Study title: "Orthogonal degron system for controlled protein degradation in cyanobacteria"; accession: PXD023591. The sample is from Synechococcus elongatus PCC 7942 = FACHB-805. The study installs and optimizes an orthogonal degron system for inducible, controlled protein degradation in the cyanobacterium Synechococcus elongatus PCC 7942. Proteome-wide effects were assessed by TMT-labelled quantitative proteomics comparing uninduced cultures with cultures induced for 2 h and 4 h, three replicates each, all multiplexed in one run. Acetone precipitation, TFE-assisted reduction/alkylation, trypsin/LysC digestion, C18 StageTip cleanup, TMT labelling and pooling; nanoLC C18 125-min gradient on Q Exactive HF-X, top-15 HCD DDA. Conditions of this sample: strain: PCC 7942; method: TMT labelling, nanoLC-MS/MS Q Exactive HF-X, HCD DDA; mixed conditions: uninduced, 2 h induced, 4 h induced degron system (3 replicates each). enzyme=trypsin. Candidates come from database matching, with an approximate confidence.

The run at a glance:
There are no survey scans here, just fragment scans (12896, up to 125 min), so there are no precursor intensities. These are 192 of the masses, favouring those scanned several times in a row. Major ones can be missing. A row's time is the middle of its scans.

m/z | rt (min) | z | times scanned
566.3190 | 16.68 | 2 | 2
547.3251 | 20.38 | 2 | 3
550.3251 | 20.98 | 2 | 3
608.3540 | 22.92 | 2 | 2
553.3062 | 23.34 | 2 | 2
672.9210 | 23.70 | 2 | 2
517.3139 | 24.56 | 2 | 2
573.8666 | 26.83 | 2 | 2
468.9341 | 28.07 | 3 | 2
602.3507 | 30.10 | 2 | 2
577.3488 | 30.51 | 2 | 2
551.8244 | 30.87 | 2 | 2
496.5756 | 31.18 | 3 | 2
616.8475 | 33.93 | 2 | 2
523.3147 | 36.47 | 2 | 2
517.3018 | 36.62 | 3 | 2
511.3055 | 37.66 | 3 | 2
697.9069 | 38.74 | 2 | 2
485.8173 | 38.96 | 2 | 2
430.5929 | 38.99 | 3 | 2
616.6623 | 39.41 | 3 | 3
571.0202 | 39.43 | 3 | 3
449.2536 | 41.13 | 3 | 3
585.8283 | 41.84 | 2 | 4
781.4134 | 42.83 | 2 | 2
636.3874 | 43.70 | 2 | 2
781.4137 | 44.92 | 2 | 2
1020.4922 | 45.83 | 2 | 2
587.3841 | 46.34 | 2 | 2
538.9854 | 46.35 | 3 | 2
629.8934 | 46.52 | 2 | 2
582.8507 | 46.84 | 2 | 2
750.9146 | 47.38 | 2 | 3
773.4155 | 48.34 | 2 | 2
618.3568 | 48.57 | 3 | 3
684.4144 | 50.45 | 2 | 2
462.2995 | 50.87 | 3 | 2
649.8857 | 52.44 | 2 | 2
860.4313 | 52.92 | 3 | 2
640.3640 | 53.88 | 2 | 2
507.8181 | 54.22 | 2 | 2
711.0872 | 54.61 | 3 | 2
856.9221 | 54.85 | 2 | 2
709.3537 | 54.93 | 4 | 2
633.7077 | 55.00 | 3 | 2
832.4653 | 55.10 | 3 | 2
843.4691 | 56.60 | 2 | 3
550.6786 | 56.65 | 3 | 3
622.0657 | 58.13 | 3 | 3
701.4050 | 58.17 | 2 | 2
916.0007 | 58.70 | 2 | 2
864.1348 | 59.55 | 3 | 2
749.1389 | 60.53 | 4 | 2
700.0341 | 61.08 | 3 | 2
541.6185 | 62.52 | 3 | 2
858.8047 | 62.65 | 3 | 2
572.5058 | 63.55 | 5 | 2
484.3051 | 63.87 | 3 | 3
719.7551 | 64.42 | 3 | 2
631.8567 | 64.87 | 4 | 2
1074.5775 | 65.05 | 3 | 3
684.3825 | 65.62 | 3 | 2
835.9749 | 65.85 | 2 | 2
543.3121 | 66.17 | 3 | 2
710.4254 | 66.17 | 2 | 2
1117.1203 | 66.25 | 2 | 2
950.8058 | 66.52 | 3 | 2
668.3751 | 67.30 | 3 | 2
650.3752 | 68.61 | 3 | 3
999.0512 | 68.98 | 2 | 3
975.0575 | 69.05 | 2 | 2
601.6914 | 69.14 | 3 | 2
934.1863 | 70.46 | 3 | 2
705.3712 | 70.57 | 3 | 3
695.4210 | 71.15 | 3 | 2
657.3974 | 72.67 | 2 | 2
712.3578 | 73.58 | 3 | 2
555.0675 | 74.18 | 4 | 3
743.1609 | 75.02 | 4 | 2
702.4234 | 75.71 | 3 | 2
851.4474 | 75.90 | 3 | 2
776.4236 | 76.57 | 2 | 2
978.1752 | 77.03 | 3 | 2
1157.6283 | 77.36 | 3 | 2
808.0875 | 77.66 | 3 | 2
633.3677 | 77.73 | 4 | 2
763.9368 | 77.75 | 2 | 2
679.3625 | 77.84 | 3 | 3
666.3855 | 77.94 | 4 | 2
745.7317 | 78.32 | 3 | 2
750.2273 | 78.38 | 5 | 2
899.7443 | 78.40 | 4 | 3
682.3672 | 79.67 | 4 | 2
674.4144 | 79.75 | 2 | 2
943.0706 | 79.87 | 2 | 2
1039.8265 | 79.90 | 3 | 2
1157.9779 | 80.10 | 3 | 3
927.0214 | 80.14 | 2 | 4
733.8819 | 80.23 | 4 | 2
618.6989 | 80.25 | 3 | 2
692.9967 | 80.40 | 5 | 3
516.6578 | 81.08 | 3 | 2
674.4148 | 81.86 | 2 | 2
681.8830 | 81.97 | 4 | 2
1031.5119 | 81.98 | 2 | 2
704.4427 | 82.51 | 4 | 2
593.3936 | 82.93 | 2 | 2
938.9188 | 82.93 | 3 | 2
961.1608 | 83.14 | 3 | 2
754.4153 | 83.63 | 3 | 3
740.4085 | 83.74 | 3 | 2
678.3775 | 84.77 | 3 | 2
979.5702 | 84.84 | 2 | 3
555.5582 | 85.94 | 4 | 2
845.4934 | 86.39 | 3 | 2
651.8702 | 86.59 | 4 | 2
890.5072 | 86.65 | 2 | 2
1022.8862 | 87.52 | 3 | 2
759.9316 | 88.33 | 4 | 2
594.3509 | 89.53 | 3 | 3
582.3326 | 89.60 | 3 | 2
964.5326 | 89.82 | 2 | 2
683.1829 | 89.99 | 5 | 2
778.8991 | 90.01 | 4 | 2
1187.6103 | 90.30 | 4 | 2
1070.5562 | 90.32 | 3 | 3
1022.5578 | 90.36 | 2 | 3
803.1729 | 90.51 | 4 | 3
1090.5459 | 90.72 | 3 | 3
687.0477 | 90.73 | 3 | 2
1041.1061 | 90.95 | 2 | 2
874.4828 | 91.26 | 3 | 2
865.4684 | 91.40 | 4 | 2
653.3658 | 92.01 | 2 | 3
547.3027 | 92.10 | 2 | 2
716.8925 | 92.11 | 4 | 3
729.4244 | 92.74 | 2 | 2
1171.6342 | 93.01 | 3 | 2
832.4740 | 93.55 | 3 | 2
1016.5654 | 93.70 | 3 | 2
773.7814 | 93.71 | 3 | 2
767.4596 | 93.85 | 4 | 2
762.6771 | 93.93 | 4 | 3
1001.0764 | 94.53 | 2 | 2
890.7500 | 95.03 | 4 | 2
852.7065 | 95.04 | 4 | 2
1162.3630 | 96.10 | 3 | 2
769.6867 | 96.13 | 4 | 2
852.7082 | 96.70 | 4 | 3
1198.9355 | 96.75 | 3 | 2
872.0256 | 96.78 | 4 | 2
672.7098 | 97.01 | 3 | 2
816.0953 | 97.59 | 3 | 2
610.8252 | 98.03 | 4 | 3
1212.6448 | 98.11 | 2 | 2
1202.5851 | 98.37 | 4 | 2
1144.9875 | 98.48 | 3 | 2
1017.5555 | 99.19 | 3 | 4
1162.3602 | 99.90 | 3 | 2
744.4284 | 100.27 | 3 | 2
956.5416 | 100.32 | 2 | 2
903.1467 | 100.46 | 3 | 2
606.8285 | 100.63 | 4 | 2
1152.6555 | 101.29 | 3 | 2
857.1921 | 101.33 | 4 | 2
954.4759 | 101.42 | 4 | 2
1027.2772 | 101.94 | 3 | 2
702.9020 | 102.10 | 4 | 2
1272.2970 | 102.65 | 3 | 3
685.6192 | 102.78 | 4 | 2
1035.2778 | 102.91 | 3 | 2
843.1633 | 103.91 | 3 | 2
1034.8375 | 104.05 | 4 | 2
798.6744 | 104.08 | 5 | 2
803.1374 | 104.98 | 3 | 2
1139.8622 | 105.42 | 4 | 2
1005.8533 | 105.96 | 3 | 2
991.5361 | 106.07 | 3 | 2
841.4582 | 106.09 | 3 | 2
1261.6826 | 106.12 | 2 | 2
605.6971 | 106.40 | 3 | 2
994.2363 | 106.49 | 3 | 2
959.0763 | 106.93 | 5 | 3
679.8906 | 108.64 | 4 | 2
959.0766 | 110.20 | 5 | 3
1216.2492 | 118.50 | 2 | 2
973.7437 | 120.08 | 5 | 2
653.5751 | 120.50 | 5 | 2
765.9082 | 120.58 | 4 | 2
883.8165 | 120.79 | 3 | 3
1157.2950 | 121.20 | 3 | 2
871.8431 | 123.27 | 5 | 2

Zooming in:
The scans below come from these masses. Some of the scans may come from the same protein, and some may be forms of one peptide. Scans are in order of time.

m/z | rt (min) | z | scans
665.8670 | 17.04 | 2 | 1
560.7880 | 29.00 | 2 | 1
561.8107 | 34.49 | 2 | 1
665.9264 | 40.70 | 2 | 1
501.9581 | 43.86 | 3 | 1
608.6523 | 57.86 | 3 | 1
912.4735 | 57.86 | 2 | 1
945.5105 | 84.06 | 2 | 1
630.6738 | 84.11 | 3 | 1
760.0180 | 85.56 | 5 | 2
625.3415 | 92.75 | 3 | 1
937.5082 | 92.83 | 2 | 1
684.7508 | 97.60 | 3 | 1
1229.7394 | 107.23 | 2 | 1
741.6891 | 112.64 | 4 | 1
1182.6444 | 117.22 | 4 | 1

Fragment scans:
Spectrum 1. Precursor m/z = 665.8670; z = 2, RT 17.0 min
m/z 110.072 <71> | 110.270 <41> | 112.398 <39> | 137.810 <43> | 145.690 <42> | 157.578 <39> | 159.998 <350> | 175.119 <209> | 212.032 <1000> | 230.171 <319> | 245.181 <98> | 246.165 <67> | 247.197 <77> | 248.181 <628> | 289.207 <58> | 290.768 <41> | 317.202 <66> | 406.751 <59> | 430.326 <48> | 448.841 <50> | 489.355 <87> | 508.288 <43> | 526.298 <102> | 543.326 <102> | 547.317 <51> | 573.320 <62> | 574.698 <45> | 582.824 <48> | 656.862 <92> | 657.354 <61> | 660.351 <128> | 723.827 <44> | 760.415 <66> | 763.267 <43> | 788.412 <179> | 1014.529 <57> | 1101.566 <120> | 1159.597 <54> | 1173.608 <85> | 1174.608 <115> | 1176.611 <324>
Assigned peaks: 175.119 is y1 +R; 543.326 is y5; 1014.529 is y9; 317.202 is b1 +(tmt)-S; 573.320 is b3 +QQ; 660.351 is b4 +S; 788.412 is b5 +Q; 526.298 is y5-NH3; 289.207 is a1; 760.415 is a5; 656.862 is p-H2O²⁺; 657.354 is p-NH3²⁺; 230.171 is intact tag
Candidate peptides:
#1 (tmt)-SQQSQPGTLR | 0.99

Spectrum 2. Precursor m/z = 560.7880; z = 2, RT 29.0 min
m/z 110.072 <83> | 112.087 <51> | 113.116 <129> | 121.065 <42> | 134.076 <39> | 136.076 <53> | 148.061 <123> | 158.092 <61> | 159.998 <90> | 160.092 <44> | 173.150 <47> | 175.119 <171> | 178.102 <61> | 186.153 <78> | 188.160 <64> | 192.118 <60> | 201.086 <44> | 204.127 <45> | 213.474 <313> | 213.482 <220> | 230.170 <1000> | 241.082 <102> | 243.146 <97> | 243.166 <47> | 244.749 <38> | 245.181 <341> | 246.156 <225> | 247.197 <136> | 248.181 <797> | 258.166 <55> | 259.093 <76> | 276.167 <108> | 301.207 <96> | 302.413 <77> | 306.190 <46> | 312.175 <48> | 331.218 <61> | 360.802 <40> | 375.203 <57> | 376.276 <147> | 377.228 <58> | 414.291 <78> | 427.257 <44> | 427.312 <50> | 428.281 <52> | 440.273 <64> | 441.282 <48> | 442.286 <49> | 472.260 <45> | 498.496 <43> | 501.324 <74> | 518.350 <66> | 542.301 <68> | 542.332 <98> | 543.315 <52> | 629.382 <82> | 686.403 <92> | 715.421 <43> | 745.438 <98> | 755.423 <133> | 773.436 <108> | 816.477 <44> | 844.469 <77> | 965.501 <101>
Assigned peaks: 148.061 is y1 +E; 301.207 is b1 +(tmt)-A; 414.291 is b2 +L; 501.324 is b3 +S; 629.382 is b4 +Q; 686.403 is b5 +G; 773.436 is b6 +S; 844.469 is b7 +A; 259.093 is y2-H2O; 755.423 is b6-H2O; 745.438 is a6; 816.477 is a7; 230.170 is intact tag
Candidate peptides:
#1 (tmt)-ALSQGSAEE | 0.90

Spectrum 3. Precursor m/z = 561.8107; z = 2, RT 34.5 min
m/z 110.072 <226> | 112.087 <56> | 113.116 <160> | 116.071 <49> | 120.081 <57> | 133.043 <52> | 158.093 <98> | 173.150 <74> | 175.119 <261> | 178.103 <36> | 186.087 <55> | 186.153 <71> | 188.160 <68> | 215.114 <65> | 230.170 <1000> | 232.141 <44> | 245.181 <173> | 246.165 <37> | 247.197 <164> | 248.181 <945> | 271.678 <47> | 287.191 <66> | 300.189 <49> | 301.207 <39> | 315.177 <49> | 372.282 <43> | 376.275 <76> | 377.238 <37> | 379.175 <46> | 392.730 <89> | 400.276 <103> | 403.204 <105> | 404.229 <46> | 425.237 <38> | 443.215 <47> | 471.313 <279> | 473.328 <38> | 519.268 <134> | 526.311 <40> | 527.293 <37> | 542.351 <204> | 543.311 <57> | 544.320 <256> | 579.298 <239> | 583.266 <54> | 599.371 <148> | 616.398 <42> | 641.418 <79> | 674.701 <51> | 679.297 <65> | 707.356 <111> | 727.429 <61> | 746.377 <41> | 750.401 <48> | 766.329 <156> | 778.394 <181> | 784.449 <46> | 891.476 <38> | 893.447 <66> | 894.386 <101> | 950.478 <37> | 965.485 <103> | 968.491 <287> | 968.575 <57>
Assigned peaks: 175.119 is y1 +R; 232.141 is y2 +G; 544.320 is y5 +QAI; 746.377 is y7 +SD; 377.238 is b1 +(tmt)-F; 579.298 is b3 +SD; 707.356 is b4 +Q; 778.394 is b5 +A; 891.476 is b6 +I; 158.093 is y1-NH3; 215.114 is y2-NH3; 527.293 is y5-NH3; 750.401 is a5; 112.087 is Imm-R-NH3; 120.081 is Imm-F; 230.170 is intact tag
Candidate peptides:
#1 (tmt)-FSDQAIGR | 0.99
Probable co-eluting peptide: (tmt)-GIAAGQGASC(cam)GFGM(ox)R [z=3] - 379.175 is y3; 400.276 is b2; 471.313 is b3; 542.351 is b4; 583.266 is y5; 599.371 is b5; 727.429 is b6; 784.449 is b7

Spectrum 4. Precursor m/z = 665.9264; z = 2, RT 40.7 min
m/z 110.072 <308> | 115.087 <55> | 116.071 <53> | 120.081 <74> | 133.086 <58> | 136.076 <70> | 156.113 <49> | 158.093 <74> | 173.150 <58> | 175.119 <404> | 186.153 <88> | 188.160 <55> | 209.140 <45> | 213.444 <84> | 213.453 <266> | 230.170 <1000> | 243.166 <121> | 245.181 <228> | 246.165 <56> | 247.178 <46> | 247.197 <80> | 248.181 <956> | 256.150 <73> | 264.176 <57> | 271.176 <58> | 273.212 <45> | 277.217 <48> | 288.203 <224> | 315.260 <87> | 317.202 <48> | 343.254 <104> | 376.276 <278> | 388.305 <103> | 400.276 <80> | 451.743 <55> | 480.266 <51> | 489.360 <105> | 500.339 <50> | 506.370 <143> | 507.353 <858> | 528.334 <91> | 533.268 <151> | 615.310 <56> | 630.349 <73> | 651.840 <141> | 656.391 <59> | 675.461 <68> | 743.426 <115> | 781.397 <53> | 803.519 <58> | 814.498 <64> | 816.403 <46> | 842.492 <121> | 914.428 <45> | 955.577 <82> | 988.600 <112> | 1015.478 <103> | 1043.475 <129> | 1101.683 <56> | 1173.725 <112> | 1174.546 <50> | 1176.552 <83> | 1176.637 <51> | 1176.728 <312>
Assigned peaks: 376.276 is y1 +K(tmt); 489.360 is y2 +I; 675.461 is y4 +SV; 803.519 is y5 +Q; 988.600 is y7 +GQ; 343.254 is b1 +(tmt)-L; 400.276 is b2 +G; 528.334 is b3 +Q; 656.391 is b4 +Q; 743.426 is b5 +S; 842.492 is b6 +V; 955.577 is b7 +I; 315.260 is a1; 500.339 is a3; 814.498 is a6; 230.170 is intact tag
Candidate peptides:
#1 (tmt)-LGQQSVIK(tmt) | 0.99

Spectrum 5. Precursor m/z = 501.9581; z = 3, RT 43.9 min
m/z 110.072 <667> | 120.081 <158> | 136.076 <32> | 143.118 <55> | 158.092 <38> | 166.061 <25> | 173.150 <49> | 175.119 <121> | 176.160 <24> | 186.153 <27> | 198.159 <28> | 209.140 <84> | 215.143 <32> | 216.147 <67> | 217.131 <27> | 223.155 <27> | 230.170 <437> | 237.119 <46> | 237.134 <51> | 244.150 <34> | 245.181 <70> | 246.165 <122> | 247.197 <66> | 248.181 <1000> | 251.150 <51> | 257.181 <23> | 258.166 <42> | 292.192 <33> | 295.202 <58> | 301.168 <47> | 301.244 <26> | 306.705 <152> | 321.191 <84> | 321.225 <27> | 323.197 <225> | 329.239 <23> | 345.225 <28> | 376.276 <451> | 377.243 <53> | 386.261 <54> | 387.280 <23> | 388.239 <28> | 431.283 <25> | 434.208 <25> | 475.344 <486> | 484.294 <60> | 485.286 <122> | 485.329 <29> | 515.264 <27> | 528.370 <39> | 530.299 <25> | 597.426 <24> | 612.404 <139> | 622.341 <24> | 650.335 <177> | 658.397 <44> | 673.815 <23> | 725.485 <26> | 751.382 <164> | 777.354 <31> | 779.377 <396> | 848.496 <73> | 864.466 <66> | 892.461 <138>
Assigned peaks: 376.276 is y1 +K(tmt); 475.344 is y2 +V; 612.404 is y3 +H; 306.705 is y3²⁺; 725.485 is y4 +L; 388.239 is b2 +(tmt)-GT; 650.335 is b4 +DF; 779.377 is b5 +E; 892.461 is b6 +L; 515.264 is b7²⁺ +H; 622.341 is a4; 751.382 is a5; 864.466 is a6; 209.140 is int(HV-CO); 223.155 is int(LH-CO); 237.134 is int(HV); 251.150 is int(LH); 110.072 is Imm-H; 120.081 is Imm-F; 230.170 is intact tag
Candidate peptides:
#1 (tmt)-GTDFELHVK(tmt) | 0.99

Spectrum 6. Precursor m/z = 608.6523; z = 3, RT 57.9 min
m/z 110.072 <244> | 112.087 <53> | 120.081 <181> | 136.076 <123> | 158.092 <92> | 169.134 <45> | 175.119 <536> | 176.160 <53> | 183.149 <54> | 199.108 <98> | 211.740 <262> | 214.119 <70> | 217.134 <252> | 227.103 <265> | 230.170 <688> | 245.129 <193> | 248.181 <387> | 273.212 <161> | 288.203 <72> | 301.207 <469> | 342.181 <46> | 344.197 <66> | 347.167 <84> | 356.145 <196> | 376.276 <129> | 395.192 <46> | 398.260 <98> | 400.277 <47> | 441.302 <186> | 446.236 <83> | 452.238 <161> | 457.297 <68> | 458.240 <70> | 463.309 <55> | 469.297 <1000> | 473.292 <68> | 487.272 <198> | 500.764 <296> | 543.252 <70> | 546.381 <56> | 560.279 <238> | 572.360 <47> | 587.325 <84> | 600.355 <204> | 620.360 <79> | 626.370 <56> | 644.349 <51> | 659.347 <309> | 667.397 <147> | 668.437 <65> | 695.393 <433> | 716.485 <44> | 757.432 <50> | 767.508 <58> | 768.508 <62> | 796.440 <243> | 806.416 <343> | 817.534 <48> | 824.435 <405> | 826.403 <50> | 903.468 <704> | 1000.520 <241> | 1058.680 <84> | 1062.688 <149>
Assigned peaks: 175.119 is y1 +R; 347.167 is y3 +GD; 446.236 is y4 +V; 560.279 is y5 +N; 659.347 is y6 +V; 806.416 is y7 +F; 903.468 is y8 +P; 452.238 is y8²⁺; 1000.520 is y9 +P; 500.764 is y9²⁺; 301.207 is b1 +(tmt)-A; 398.260 is b2 +P; 469.297 is b3 +A; 695.393 is b5 +PE; 824.435 is b6 +E; 158.092 is y1-NH3; 543.252 is y5-NH3; 273.212 is a1; 441.302 is a3; 667.397 is a5; 796.440 is a6; 199.108 is int(PE-CO); 214.119 is int(VN); 217.134 is int(PF-CO); 227.103 is int(PE); 245.129 is int(PF); 342.181 is int(PPF); 344.197 is int(PFV); 356.145 is int(PEE); 395.192 is int(PAPE); 458.240 is int(PFVN); 112.087 is Imm-R-NH3; 120.081 is Imm-F; 230.170 is intact tag
Candidate peptides:
#1 (tmt)-APAPEEPPFVNVGDR | 0.99

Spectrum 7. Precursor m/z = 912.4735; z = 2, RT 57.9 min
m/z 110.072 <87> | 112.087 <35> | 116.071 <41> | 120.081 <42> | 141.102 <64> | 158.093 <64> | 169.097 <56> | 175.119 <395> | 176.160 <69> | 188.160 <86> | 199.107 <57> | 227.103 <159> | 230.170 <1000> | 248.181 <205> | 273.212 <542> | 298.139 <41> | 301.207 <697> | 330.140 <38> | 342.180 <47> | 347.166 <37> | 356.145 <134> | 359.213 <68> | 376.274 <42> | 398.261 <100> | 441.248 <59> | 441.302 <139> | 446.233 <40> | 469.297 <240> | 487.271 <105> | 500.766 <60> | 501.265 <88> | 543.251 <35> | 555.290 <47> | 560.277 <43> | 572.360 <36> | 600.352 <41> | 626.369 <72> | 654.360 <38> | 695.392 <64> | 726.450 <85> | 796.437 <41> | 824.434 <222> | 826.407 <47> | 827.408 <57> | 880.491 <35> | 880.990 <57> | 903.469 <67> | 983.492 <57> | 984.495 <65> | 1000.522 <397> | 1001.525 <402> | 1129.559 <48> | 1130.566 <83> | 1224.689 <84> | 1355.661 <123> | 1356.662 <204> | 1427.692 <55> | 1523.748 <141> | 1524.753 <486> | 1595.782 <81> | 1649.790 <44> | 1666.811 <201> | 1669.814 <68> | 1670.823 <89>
Same neutral mass as scan 6, in a different charge state and at about the same time. Shared peaks include that scan's b6, y1, y3, y4, y5, y8, y9 and y9²⁺.
Assigned peaks: 175.119 is y1 +R; 347.166 is y3 +GD; 446.233 is y4 +V; 560.277 is y5 +N; 903.469 is y8 +PFV; 1000.522 is y9 +P; 500.766 is y9²⁺; 1129.559 is y10 +E; 1355.661 is y12 +PE; 1523.748 is y14 +PA; 301.207 is b1 +(tmt)-A; 398.261 is b2 +P; 469.297 is b3 +A; 695.392 is b5 +PE; 824.434 is b6 +E; 158.093 is y1-NH3; 330.140 is y3-NH3; 543.251 is y5-NH3; 983.492 is y9-NH3; 273.212 is a1; 441.302 is a3; 796.437 is a6; 141.102 is int(PA-CO); 169.097 is int(PA); 199.107 is int(PE-CO); 227.103 is int(PE); 298.139 is int(APE); 342.180 is int(PPF); 356.145 is int(PEE); 441.248 is int(PPFV); 555.290 is int(PPFVN); 654.360 is int(PPFVNV); 112.087 is Imm-R-NH3; 120.081 is Imm-F; 230.170 is intact tag; 984.495 is y9-NH3 M+1; 1001.525 is y9 M+1
Candidate peptides:
#1 (tmt)-APAPEEPPFVNVGDR | 0.99

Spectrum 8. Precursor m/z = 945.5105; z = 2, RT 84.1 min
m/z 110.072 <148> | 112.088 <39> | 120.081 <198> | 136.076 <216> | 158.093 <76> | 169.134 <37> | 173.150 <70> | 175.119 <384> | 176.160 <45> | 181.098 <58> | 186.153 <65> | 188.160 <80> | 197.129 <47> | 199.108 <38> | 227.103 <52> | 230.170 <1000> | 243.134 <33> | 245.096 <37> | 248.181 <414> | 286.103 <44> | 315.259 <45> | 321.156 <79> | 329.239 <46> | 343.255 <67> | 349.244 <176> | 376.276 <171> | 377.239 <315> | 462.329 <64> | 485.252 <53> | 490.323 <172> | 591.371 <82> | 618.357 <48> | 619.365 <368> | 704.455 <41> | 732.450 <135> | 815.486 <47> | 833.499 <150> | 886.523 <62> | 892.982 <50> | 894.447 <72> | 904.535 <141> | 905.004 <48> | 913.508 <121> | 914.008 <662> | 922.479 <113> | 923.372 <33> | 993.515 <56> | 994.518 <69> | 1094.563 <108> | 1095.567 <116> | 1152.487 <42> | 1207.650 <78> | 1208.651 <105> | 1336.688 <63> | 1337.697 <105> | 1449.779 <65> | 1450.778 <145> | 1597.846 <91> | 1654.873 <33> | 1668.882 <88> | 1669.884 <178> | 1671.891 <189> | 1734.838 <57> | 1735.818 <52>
Assigned peaks: 175.119 is y1 +R; 485.252 is y3 +FY; 377.239 is b1 +(tmt)-F; 490.323 is b2 +L; 619.365 is b3 +E; 732.450 is b4 +I; 833.499 is b5 +T; 904.535 is b6 +A; 158.093 is y1-NH3; 321.156 is y2-NH3; 922.479 is y8-CH4SO; 993.515 is y9-CH4SO; 1094.563 is y10-CH4SO; 1207.650 is y11-CH4SO; 1336.688 is y12-CH4SO; 1449.779 is y13-CH4SO; 815.486 is b5-H2O; 886.523 is b6-H2O; 349.244 is a1; 462.329 is a2; 591.371 is a3; 704.455 is a4; 913.508 is p-CH4SO²⁺; 112.088 is Imm-R-NH3; 120.081 is Imm-F; 136.076 is Imm-Y; 230.170 is intact tag; 994.518 is y9-CH4SO M+1; 1095.567 is y10-CH4SO M+1; 1208.651 is y11-CH4SO M+1
Candidate peptides:
#1 (tmt)-FLEITAPM(ox)VGTFYR | 0.99

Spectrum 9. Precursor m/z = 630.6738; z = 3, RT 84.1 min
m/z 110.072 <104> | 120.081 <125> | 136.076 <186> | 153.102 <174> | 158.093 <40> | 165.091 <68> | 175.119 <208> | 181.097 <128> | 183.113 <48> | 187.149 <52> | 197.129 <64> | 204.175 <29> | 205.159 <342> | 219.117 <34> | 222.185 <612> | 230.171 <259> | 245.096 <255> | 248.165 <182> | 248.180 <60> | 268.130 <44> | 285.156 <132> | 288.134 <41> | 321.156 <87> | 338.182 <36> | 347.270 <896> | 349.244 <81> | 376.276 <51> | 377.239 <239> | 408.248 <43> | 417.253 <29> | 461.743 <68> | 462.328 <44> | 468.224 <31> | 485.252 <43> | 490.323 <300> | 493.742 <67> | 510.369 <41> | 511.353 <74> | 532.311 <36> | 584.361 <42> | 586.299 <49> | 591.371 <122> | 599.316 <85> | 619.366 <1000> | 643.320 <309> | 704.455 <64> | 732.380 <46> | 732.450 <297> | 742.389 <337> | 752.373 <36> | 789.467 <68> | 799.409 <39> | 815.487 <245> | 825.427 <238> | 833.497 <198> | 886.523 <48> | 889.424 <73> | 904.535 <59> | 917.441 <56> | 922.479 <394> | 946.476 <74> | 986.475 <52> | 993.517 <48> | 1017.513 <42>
Same neutral mass as scan 8, at another charge and at about the same time. The peaks in common include that scan's b1, b2, b3, b4, b5, b6, y1 and y3.
Assigned peaks: 175.119 is y1 +R; 338.182 is y2 +Y; 485.252 is y3 +F; 586.299 is y4 +T; 643.320 is y5 +G; 742.389 is y6 +V; 889.424 is y7 +M(ox); 986.475 is y8 +P; 493.742 is y8²⁺; 377.239 is b1 +(tmt)-F; 490.323 is b2 +L; 619.366 is b3 +E; 732.450 is b4 +I; 833.497 is b5 +T; 904.535 is b6 +A; 158.093 is y1-NH3; 321.156 is y2-NH3; 468.224 is y3-NH3; 825.427 is y7-CH4SO; 922.479 is y8-CH4SO; 461.743 is y8-CH4SO²⁺; 993.517 is y9-CH4SO; 815.487 is b5-H2O; 886.523 is b6-H2O; 349.244 is a1; 462.328 is a2; 591.371 is a3; 704.455 is a4; 245.096 is int(PM(ox)); 120.081 is Imm-F; 136.076 is Imm-Y; 230.171 is intact tag
Candidate peptides:
#1 (tmt)-FLEITAPM(ox)VGTFYR | 0.99

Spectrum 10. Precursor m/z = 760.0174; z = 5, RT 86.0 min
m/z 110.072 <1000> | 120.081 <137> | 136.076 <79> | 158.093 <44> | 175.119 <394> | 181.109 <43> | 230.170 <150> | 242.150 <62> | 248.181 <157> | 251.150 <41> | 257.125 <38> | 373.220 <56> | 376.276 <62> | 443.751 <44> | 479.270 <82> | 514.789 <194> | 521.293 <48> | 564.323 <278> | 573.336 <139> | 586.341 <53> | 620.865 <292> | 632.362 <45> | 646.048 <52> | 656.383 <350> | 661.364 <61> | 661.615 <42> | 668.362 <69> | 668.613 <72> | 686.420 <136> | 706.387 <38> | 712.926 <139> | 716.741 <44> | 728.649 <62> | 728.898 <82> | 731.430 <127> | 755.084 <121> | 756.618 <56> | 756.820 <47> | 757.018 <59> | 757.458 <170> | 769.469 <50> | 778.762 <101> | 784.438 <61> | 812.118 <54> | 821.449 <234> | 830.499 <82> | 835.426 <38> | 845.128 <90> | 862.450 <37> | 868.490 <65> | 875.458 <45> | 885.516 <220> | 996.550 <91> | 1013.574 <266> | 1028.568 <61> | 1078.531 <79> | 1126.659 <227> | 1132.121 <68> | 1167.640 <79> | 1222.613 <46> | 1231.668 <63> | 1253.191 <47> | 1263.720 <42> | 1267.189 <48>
Assigned peaks: 175.119 is y1 +R; 573.336 is y5; 686.420 is y6 +L; 757.458 is y7 +A; 885.516 is y8 +Q; 1013.574 is y9 +Q; 1126.659 is y10 +L; 1263.720 is y11 +H; 632.362 is y11²⁺; 443.751 is b6²⁺; 479.270 is b7²⁺ +A; 1028.568 is b8 +A; 514.789 is b8²⁺; 564.323 is b9²⁺ +V; 620.865 is b10²⁺ +L; 656.383 is b11²⁺ +A; 712.926 is b12²⁺ +L; 769.469 is b13²⁺ +L; 646.048 is b16³⁺ +QNR; 716.741 is b18³⁺ +PD; 1132.121 is b19²⁺ +D; 755.084 is b19³⁺; 1167.640 is b20²⁺ +A; 778.762 is b20³⁺; 1231.668 is b21²⁺ +Q; 821.449 is b21³⁺; 1267.189 is b22²⁺ +A; 845.128 is b22³⁺; 158.093 is y1-NH3; 996.550 is y9-NH3; 868.490 is b6-H2O; 756.618 is p-NH3⁵⁺; 242.150 is int(LQ); 251.150 is int(HL); 257.125 is int(QQ); 110.072 is Imm-H; 230.170 is intact tag; 756.820 is p-NH3⁵⁺ M+1; 757.018 is p-NH3⁵⁺ M+2
Candidate peptides:
#1 (tmt)-AREQTAAAVLALLQNRPDDAQAHLQQALGLLDR | 0.99

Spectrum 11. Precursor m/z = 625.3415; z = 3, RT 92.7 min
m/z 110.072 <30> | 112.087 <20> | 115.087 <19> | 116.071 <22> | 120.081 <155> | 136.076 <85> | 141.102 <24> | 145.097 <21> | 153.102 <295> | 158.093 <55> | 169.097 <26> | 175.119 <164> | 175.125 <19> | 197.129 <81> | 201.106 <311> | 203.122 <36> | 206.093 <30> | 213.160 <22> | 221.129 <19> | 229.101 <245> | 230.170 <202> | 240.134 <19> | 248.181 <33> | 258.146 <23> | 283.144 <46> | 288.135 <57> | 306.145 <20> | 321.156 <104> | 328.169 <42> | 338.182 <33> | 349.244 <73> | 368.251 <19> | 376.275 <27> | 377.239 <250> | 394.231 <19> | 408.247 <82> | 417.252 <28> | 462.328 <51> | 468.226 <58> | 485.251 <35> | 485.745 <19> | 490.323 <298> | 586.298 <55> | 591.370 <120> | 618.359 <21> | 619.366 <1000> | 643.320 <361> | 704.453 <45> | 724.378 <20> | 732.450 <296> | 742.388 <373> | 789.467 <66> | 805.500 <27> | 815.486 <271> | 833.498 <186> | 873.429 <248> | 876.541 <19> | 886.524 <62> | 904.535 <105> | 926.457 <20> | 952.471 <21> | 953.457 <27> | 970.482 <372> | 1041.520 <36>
Against scan 9, this peptide measures about 16.00 Da lighter. Shared peaks include that scan's b5, b6, y1, y2, y3, y4, y5 and y6. Shifted by that mass, divided by the ion's charge: scan 9's y7 to 873.429, y8 to 970.482, y8²⁺ to 485.745.
Assigned peaks: 175.119 is y1 +R; 338.182 is y2 +Y; 485.251 is y3 +F; 586.298 is y4 +T; 643.320 is y5 +G; 742.388 is y6 +V; 873.429 is y7 +M; 970.482 is y8 +P; 485.745 is y8²⁺; 1041.520 is y9 +A; 377.239 is b1 +(tmt)-F; 490.323 is b2 +L; 619.366 is b3 +E; 732.450 is b4 +I; 833.498 is b5 +T; 904.535 is b6 +A; 158.093 is y1-NH3; 321.156 is y2-NH3; 468.226 is y3-NH3; 724.378 is y6-H2O; 952.471 is y8-H2O; 953.457 is y8-NH3; 815.486 is b5-H2O; 886.524 is b6-H2O; 349.244 is a1; 462.328 is a2; 591.370 is a3; 704.453 is a4; 805.500 is a5; 876.541 is a6; 141.102 is int(AP-CO); 169.097 is int(AP); 201.106 is int(PM-CO); 229.101 is int(PM); 240.134 is int(VGT-H2O); 258.146 is int(VGT); 288.135 is int(GTF-H2O); 306.145 is int(GTF); 328.169 is int(PMV); 112.087 is Imm-R-NH3; 120.081 is Imm-F; 136.076 is Imm-Y; 230.170 is intact tag
Candidate peptides:
#1 (tmt)-FLEITAPMVGTFYR | 0.99

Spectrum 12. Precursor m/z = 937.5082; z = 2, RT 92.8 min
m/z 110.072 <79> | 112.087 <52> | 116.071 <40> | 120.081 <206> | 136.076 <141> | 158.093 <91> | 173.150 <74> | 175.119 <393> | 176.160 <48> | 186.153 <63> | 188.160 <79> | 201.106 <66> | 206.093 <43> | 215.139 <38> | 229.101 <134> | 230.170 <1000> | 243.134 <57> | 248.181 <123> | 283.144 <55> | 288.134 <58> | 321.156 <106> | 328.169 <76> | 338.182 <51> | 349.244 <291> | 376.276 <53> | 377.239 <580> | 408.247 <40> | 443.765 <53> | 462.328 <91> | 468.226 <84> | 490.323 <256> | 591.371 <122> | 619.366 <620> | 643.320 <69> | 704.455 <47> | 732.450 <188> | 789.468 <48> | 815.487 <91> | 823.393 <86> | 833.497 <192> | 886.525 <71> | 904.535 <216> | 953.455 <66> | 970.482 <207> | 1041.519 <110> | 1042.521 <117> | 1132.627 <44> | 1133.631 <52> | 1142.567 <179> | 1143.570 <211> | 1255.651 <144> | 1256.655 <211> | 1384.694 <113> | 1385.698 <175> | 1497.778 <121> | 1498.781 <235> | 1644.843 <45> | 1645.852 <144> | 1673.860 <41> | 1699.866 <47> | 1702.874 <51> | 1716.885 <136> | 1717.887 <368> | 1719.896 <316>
The same neutral mass as scan 11, in a different charge state and at about the same time. Shared peaks include scan 11's b4, b5, b6, y1, y2, y5, y8 and y9.
Assigned peaks: 175.119 is y1 +R; 338.182 is y2 +Y; 643.320 is y5 +GTF; 970.482 is y8 +PMV; 1041.519 is y9 +A; 1142.567 is y10 +T; 1255.651 is y11 +I; 1384.694 is y12 +E; 1497.778 is y13 +L; 377.239 is b1 +(tmt)-F; 490.323 is b2 +L; 619.366 is b3 +E; 732.450 is b4 +I; 833.497 is b5 +T; 904.535 is b6 +A; 1132.627 is b8 +PM; 158.093 is y1-NH3; 321.156 is y2-NH3; 468.226 is y3-NH3; 953.455 is y8-NH3; 815.487 is b5-H2O; 886.525 is b6-H2O; 349.244 is a1; 462.328 is a2; 591.371 is a3; 704.455 is a4; 201.106 is int(PM-CO); 215.139 is int(IT); 229.101 is int(PM); 243.134 is int(LE); 328.169 is int(PMV); 112.087 is Imm-R-NH3; 120.081 is Imm-F; 136.076 is Imm-Y; 230.170 is intact tag; 1042.521 is y9 M+1; 1133.631 is b8 M+1; 1143.570 is y10 M+1; 1256.655 is y11 M+1; 1385.698 is y12 M+1
Candidate peptides:
#1 (tmt)-FLEITAPMVGTFYR | 0.99

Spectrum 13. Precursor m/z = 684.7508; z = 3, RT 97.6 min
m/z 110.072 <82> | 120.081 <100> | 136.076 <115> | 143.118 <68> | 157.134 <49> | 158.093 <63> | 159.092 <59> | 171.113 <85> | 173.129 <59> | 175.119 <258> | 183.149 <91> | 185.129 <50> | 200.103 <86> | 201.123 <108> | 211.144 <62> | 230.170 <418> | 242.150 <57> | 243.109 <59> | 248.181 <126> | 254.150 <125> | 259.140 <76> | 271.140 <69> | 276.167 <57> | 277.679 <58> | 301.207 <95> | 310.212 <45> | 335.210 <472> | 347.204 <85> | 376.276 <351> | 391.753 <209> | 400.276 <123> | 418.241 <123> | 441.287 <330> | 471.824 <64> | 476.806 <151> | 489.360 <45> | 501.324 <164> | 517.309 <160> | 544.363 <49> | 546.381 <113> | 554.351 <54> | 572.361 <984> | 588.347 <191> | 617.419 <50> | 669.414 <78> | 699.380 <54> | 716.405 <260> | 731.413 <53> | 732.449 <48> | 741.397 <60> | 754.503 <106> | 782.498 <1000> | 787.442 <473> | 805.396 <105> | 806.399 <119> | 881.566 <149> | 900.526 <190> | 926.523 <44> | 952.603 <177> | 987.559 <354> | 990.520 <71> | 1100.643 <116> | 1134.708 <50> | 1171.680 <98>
Assigned peaks: 175.119 is y1 +R; 276.167 is y2 +T; 347.204 is y3 +A; 418.241 is y4 +A; 517.309 is y5 +V; 588.347 is y6 +A; 716.405 is y7 +Q; 787.442 is y8 +A; 900.526 is y9 +L; 987.559 is y10 +S; 1100.643 is y11 +L; 1171.680 is y12 +A; 301.207 is b1 +(tmt)-A; 400.276 is b2 +V; 501.324 is b3 +T; 572.361 is b4 +A; 669.414 is b5 +P; 782.498 is b6 +I; 881.566 is b7 +V; 952.603 is b8 +A; 158.093 is y1-NH3; 259.140 is y2-NH3; 699.380 is y7-NH3; 554.351 is b4-H2O; 1134.708 is b10-H2O; 544.363 is a4; 754.503 is a6; 143.118 is int(VA-CO); 157.134 is int(AL-CO); 171.113 is int(VA); 173.129 is int(VT-CO); 183.149 is int(PI-CO); 185.129 is int(AL); 200.103 is int(AQ); 201.123 is int(VT); 211.144 is int(PI); 242.150 is int(AVA); 271.140 is int(AQA); 310.212 is int(PIV); 230.170 is intact tag
Candidate peptides:
#1 (tmt)-AVTAPIVALSLAQAVAATR | 0.99
Probable co-eluting peptide: (tmt)-AM(ox)LEDIAVLTGGQLITEDAGLK(tmt) [z=4] - 376.276 is y1; 489.360 is y2; 546.381 is y3; 617.419 is y4; 732.449 is y5; 805.396 is b5

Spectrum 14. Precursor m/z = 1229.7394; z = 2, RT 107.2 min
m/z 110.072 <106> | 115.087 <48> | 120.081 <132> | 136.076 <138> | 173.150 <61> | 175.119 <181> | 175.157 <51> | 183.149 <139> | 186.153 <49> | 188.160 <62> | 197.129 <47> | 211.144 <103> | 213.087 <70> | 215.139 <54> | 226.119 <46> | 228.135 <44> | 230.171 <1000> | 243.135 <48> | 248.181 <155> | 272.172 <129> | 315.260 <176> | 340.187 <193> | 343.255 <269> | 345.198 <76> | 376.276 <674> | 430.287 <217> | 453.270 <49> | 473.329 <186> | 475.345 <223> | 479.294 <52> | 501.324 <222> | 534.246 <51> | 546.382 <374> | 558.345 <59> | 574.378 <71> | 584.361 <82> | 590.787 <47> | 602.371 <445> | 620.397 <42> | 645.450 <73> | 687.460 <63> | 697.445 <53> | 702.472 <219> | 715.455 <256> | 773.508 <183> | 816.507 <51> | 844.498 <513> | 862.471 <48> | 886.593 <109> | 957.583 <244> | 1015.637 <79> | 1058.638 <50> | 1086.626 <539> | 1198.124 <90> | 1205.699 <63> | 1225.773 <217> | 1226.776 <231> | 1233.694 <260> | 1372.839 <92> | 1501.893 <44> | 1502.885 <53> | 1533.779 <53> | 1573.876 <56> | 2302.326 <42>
Assigned peaks: 376.276 is y1 +K(tmt); 475.345 is y2 +V; 546.382 is y3 +A; 645.450 is y4 +V; 702.472 is y5 +G; 773.508 is y6 +A; 886.593 is y7 +I; 1015.637 is y8 +E; 1225.773 is y10 +PI; 1372.839 is y11 +F; 1501.893 is y12 +E; 343.255 is b1 +(tmt)-L; 430.287 is b2 +S; 501.324 is b3 +A; 602.371 is b4 +T; 715.455 is b5 +I; 844.498 is b6 +E; 957.583 is b7 +L; 1086.626 is b8 +E; 1233.694 is b9 +F; 584.361 is b4-H2O; 697.445 is b5-H2O; 315.260 is a1; 473.329 is a3; 574.378 is a4; 687.460 is a5; 816.507 is a6; 1205.699 is a9; 183.149 is int(PI-CO); 197.129 is int(TI-H2O); 211.144 is int(PI); 215.139 is int(TI); 228.135 is int(AGV); 243.135 is int(IE); 340.187 is int(PIE); 453.270 is int(PIEI); 120.081 is Imm-F; 230.171 is intact tag; 1226.776 is y10 M+1; 1502.885 is y12 M+1
Candidate peptides:
#1 (tmt)-LSATIELEFPIEIAGVAVK(tmt) | 0.99

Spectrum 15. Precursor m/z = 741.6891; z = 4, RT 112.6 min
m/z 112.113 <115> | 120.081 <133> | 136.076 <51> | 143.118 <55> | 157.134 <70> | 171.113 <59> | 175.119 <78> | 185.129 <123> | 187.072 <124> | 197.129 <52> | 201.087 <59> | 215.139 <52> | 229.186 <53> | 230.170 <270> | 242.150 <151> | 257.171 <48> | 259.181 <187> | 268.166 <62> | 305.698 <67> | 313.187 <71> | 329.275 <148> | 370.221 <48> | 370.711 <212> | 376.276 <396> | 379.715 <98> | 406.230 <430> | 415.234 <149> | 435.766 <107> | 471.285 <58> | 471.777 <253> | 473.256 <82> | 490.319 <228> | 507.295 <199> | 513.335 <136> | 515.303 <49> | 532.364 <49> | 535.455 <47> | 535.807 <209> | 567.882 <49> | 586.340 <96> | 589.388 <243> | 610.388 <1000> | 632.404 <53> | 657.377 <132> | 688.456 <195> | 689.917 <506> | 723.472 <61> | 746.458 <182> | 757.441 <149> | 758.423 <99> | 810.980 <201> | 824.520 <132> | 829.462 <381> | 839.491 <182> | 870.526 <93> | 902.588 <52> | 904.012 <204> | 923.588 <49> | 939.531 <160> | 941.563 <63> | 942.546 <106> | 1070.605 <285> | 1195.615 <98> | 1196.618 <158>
Assigned peaks: 376.276 is y1 +K(tmt); 513.335 is y2 +H; 257.171 is y2²⁺; 610.388 is y3 +P; 305.698 is y3²⁺; 723.472 is y4 +I; 824.520 is y5 +T; 923.588 is y6 +V; 473.256 is b3 +(tmt)-GAD; 586.340 is b4 +L; 657.377 is b5 +A; 758.423 is b6 +T; 829.462 is b7 +A; 942.546 is b8 +L; 1070.605 is b10 +AG; 810.980 is y13-H2O²⁺; 242.150 is int(LAG); 313.187 is int(ALAG); 120.081 is Imm-F; 230.170 is intact tag
Candidate peptides:
#1 (tmt)-GADLATALAGLAAIGVQGFNVTIPHK(tmt) | 0.90

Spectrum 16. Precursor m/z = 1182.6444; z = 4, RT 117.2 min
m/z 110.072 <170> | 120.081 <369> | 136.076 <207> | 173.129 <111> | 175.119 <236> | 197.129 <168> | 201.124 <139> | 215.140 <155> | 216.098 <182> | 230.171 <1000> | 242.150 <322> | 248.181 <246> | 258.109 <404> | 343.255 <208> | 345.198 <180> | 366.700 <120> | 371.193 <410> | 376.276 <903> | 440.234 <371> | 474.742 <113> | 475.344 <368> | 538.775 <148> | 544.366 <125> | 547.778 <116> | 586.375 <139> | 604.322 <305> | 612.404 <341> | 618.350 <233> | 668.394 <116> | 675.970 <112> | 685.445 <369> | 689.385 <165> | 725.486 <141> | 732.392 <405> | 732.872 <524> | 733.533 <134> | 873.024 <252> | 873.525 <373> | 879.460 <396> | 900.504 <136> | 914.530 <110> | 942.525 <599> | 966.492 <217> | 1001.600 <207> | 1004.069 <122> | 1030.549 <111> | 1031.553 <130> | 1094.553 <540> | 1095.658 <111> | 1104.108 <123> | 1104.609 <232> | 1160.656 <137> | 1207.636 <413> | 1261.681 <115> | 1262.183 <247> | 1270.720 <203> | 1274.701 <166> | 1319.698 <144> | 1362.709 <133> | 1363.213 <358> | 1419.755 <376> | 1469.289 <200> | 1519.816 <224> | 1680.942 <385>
Against scan 5, the neutral mass is about 3223.70 Da heavier. Recurring here: scan 5's y1, y2, y3 and y4.
Assigned peaks: 376.276 is y1 +K(tmt); 475.344 is y2 +V; 612.404 is y3 +H; 725.486 is y4 +L; 1001.600 is y6 +FE; 1274.701 is y9 +GTD; 873.024 is y11²⁺ +LK(tmt); 1004.069 is y13²⁺ +FD; 1104.108 is y15²⁺ +AE; 1160.656 is y16²⁺ +I; 1261.681 is y18²⁺ +SD; 1362.709 is y20²⁺ +SD; 618.350 is b3 +(tmt)-M(ox)QL; 732.392 is b4 +N; 879.460 is b5 +F; 966.492 is b6 +S; 1094.553 is b7 +Q; 1207.636 is b8 +L; 668.394 is b4-CH4SO; 1030.549 is b7-CH4SO; 371.193 is int(LQE); 586.375 is int(DLK(tmt)); 110.072 is Imm-H; 120.081 is Imm-F; 230.171 is intact tag; 873.525 is y11²⁺ M+1; 1031.553 is b7-CH4SO M+1; 1104.609 is y15²⁺ M+1; 1262.183 is y18²⁺ M+1; 1363.213 is y20²⁺ M+1
Candidate peptides:
#1 (tmt)-M(ox)QLNFSQLQELLTVLSDSDIAEFDLK(tmt)GTDFELHVK(tmt) | 0.90

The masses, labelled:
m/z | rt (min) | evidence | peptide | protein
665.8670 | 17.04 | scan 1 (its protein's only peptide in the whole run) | (tmt)-SQQSQPGTLR | dtd3 (rests on one peptide)
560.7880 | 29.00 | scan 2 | (tmt)-ALSQGSAEE | Phage tail assembly protein (Q31Q88)
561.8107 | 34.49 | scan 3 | (tmt)-FSDQAIGR | FecR protein domain-containing protein (Q31QH5)
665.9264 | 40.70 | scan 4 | (tmt)-LGQQSVIK(tmt) | FecR protein domain-containing protein (Q31QH5)
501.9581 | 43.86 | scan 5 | (tmt)-GTDFELHVK(tmt) | accB
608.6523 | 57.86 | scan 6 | (tmt)-APAPEEPPFVNVGDR | accB
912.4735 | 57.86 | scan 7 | (tmt)-APAPEEPPFVNVGDR | accB
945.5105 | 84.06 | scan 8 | (tmt)-FLEITAPM(ox)VGTFYR | accB
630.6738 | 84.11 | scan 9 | (tmt)-FLEITAPM(ox)VGTFYR | accB
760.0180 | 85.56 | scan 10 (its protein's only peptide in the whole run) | (tmt)-AREQTAAAVLALLQNRPDDAQAHLQQALGLLDR | Uncharacterized protein (Q31NA2) (rests on one peptide)
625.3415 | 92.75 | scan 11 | (tmt)-FLEITAPMVGTFYR | accB
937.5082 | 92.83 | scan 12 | (tmt)-FLEITAPMVGTFYR | accB
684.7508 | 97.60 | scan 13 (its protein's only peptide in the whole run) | (tmt)-AVTAPIVALSLAQAVAATR | Ribosomal RNA small subunit methyltransferase E (Q31Q31) (rests on one peptide)
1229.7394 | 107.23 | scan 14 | (tmt)-LSATIELEFPIEIAGVAVK(tmt) | Phage tail assembly protein (Q31Q88)
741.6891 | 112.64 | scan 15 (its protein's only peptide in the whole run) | (tmt)-GADLATALAGLAAIGVQGFNVTIPHK(tmt) | aroE (rests on one peptide)
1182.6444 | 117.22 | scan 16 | (tmt)-M(ox)QLNFSQLQELLTVLSDSDIAEFDLK(tmt)GTDFELHVK(tmt) | accB

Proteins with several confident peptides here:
- Scans 2 and 14: 2 peptides of Phage tail assembly protein (Synpcc7942_0749, Q31Q88). These scans cover residues 7-25 and 88-96 of its 96 residues.
- Scans 3 and 4: 2 peptides of FecR protein domain-containing protein (Synpcc7942_0662, Q31QH5). These scans cover residues 73-88 of its 304 residues.
- Scans 5, 6, 7, 8, 9, 11, 12 and 16: 4 peptides of Biotin carboxyl carrier protein of acetyl-CoA carboxylase (accB, Q54761). These scans cover residues 1-35 and 80-108 of its 158 residues.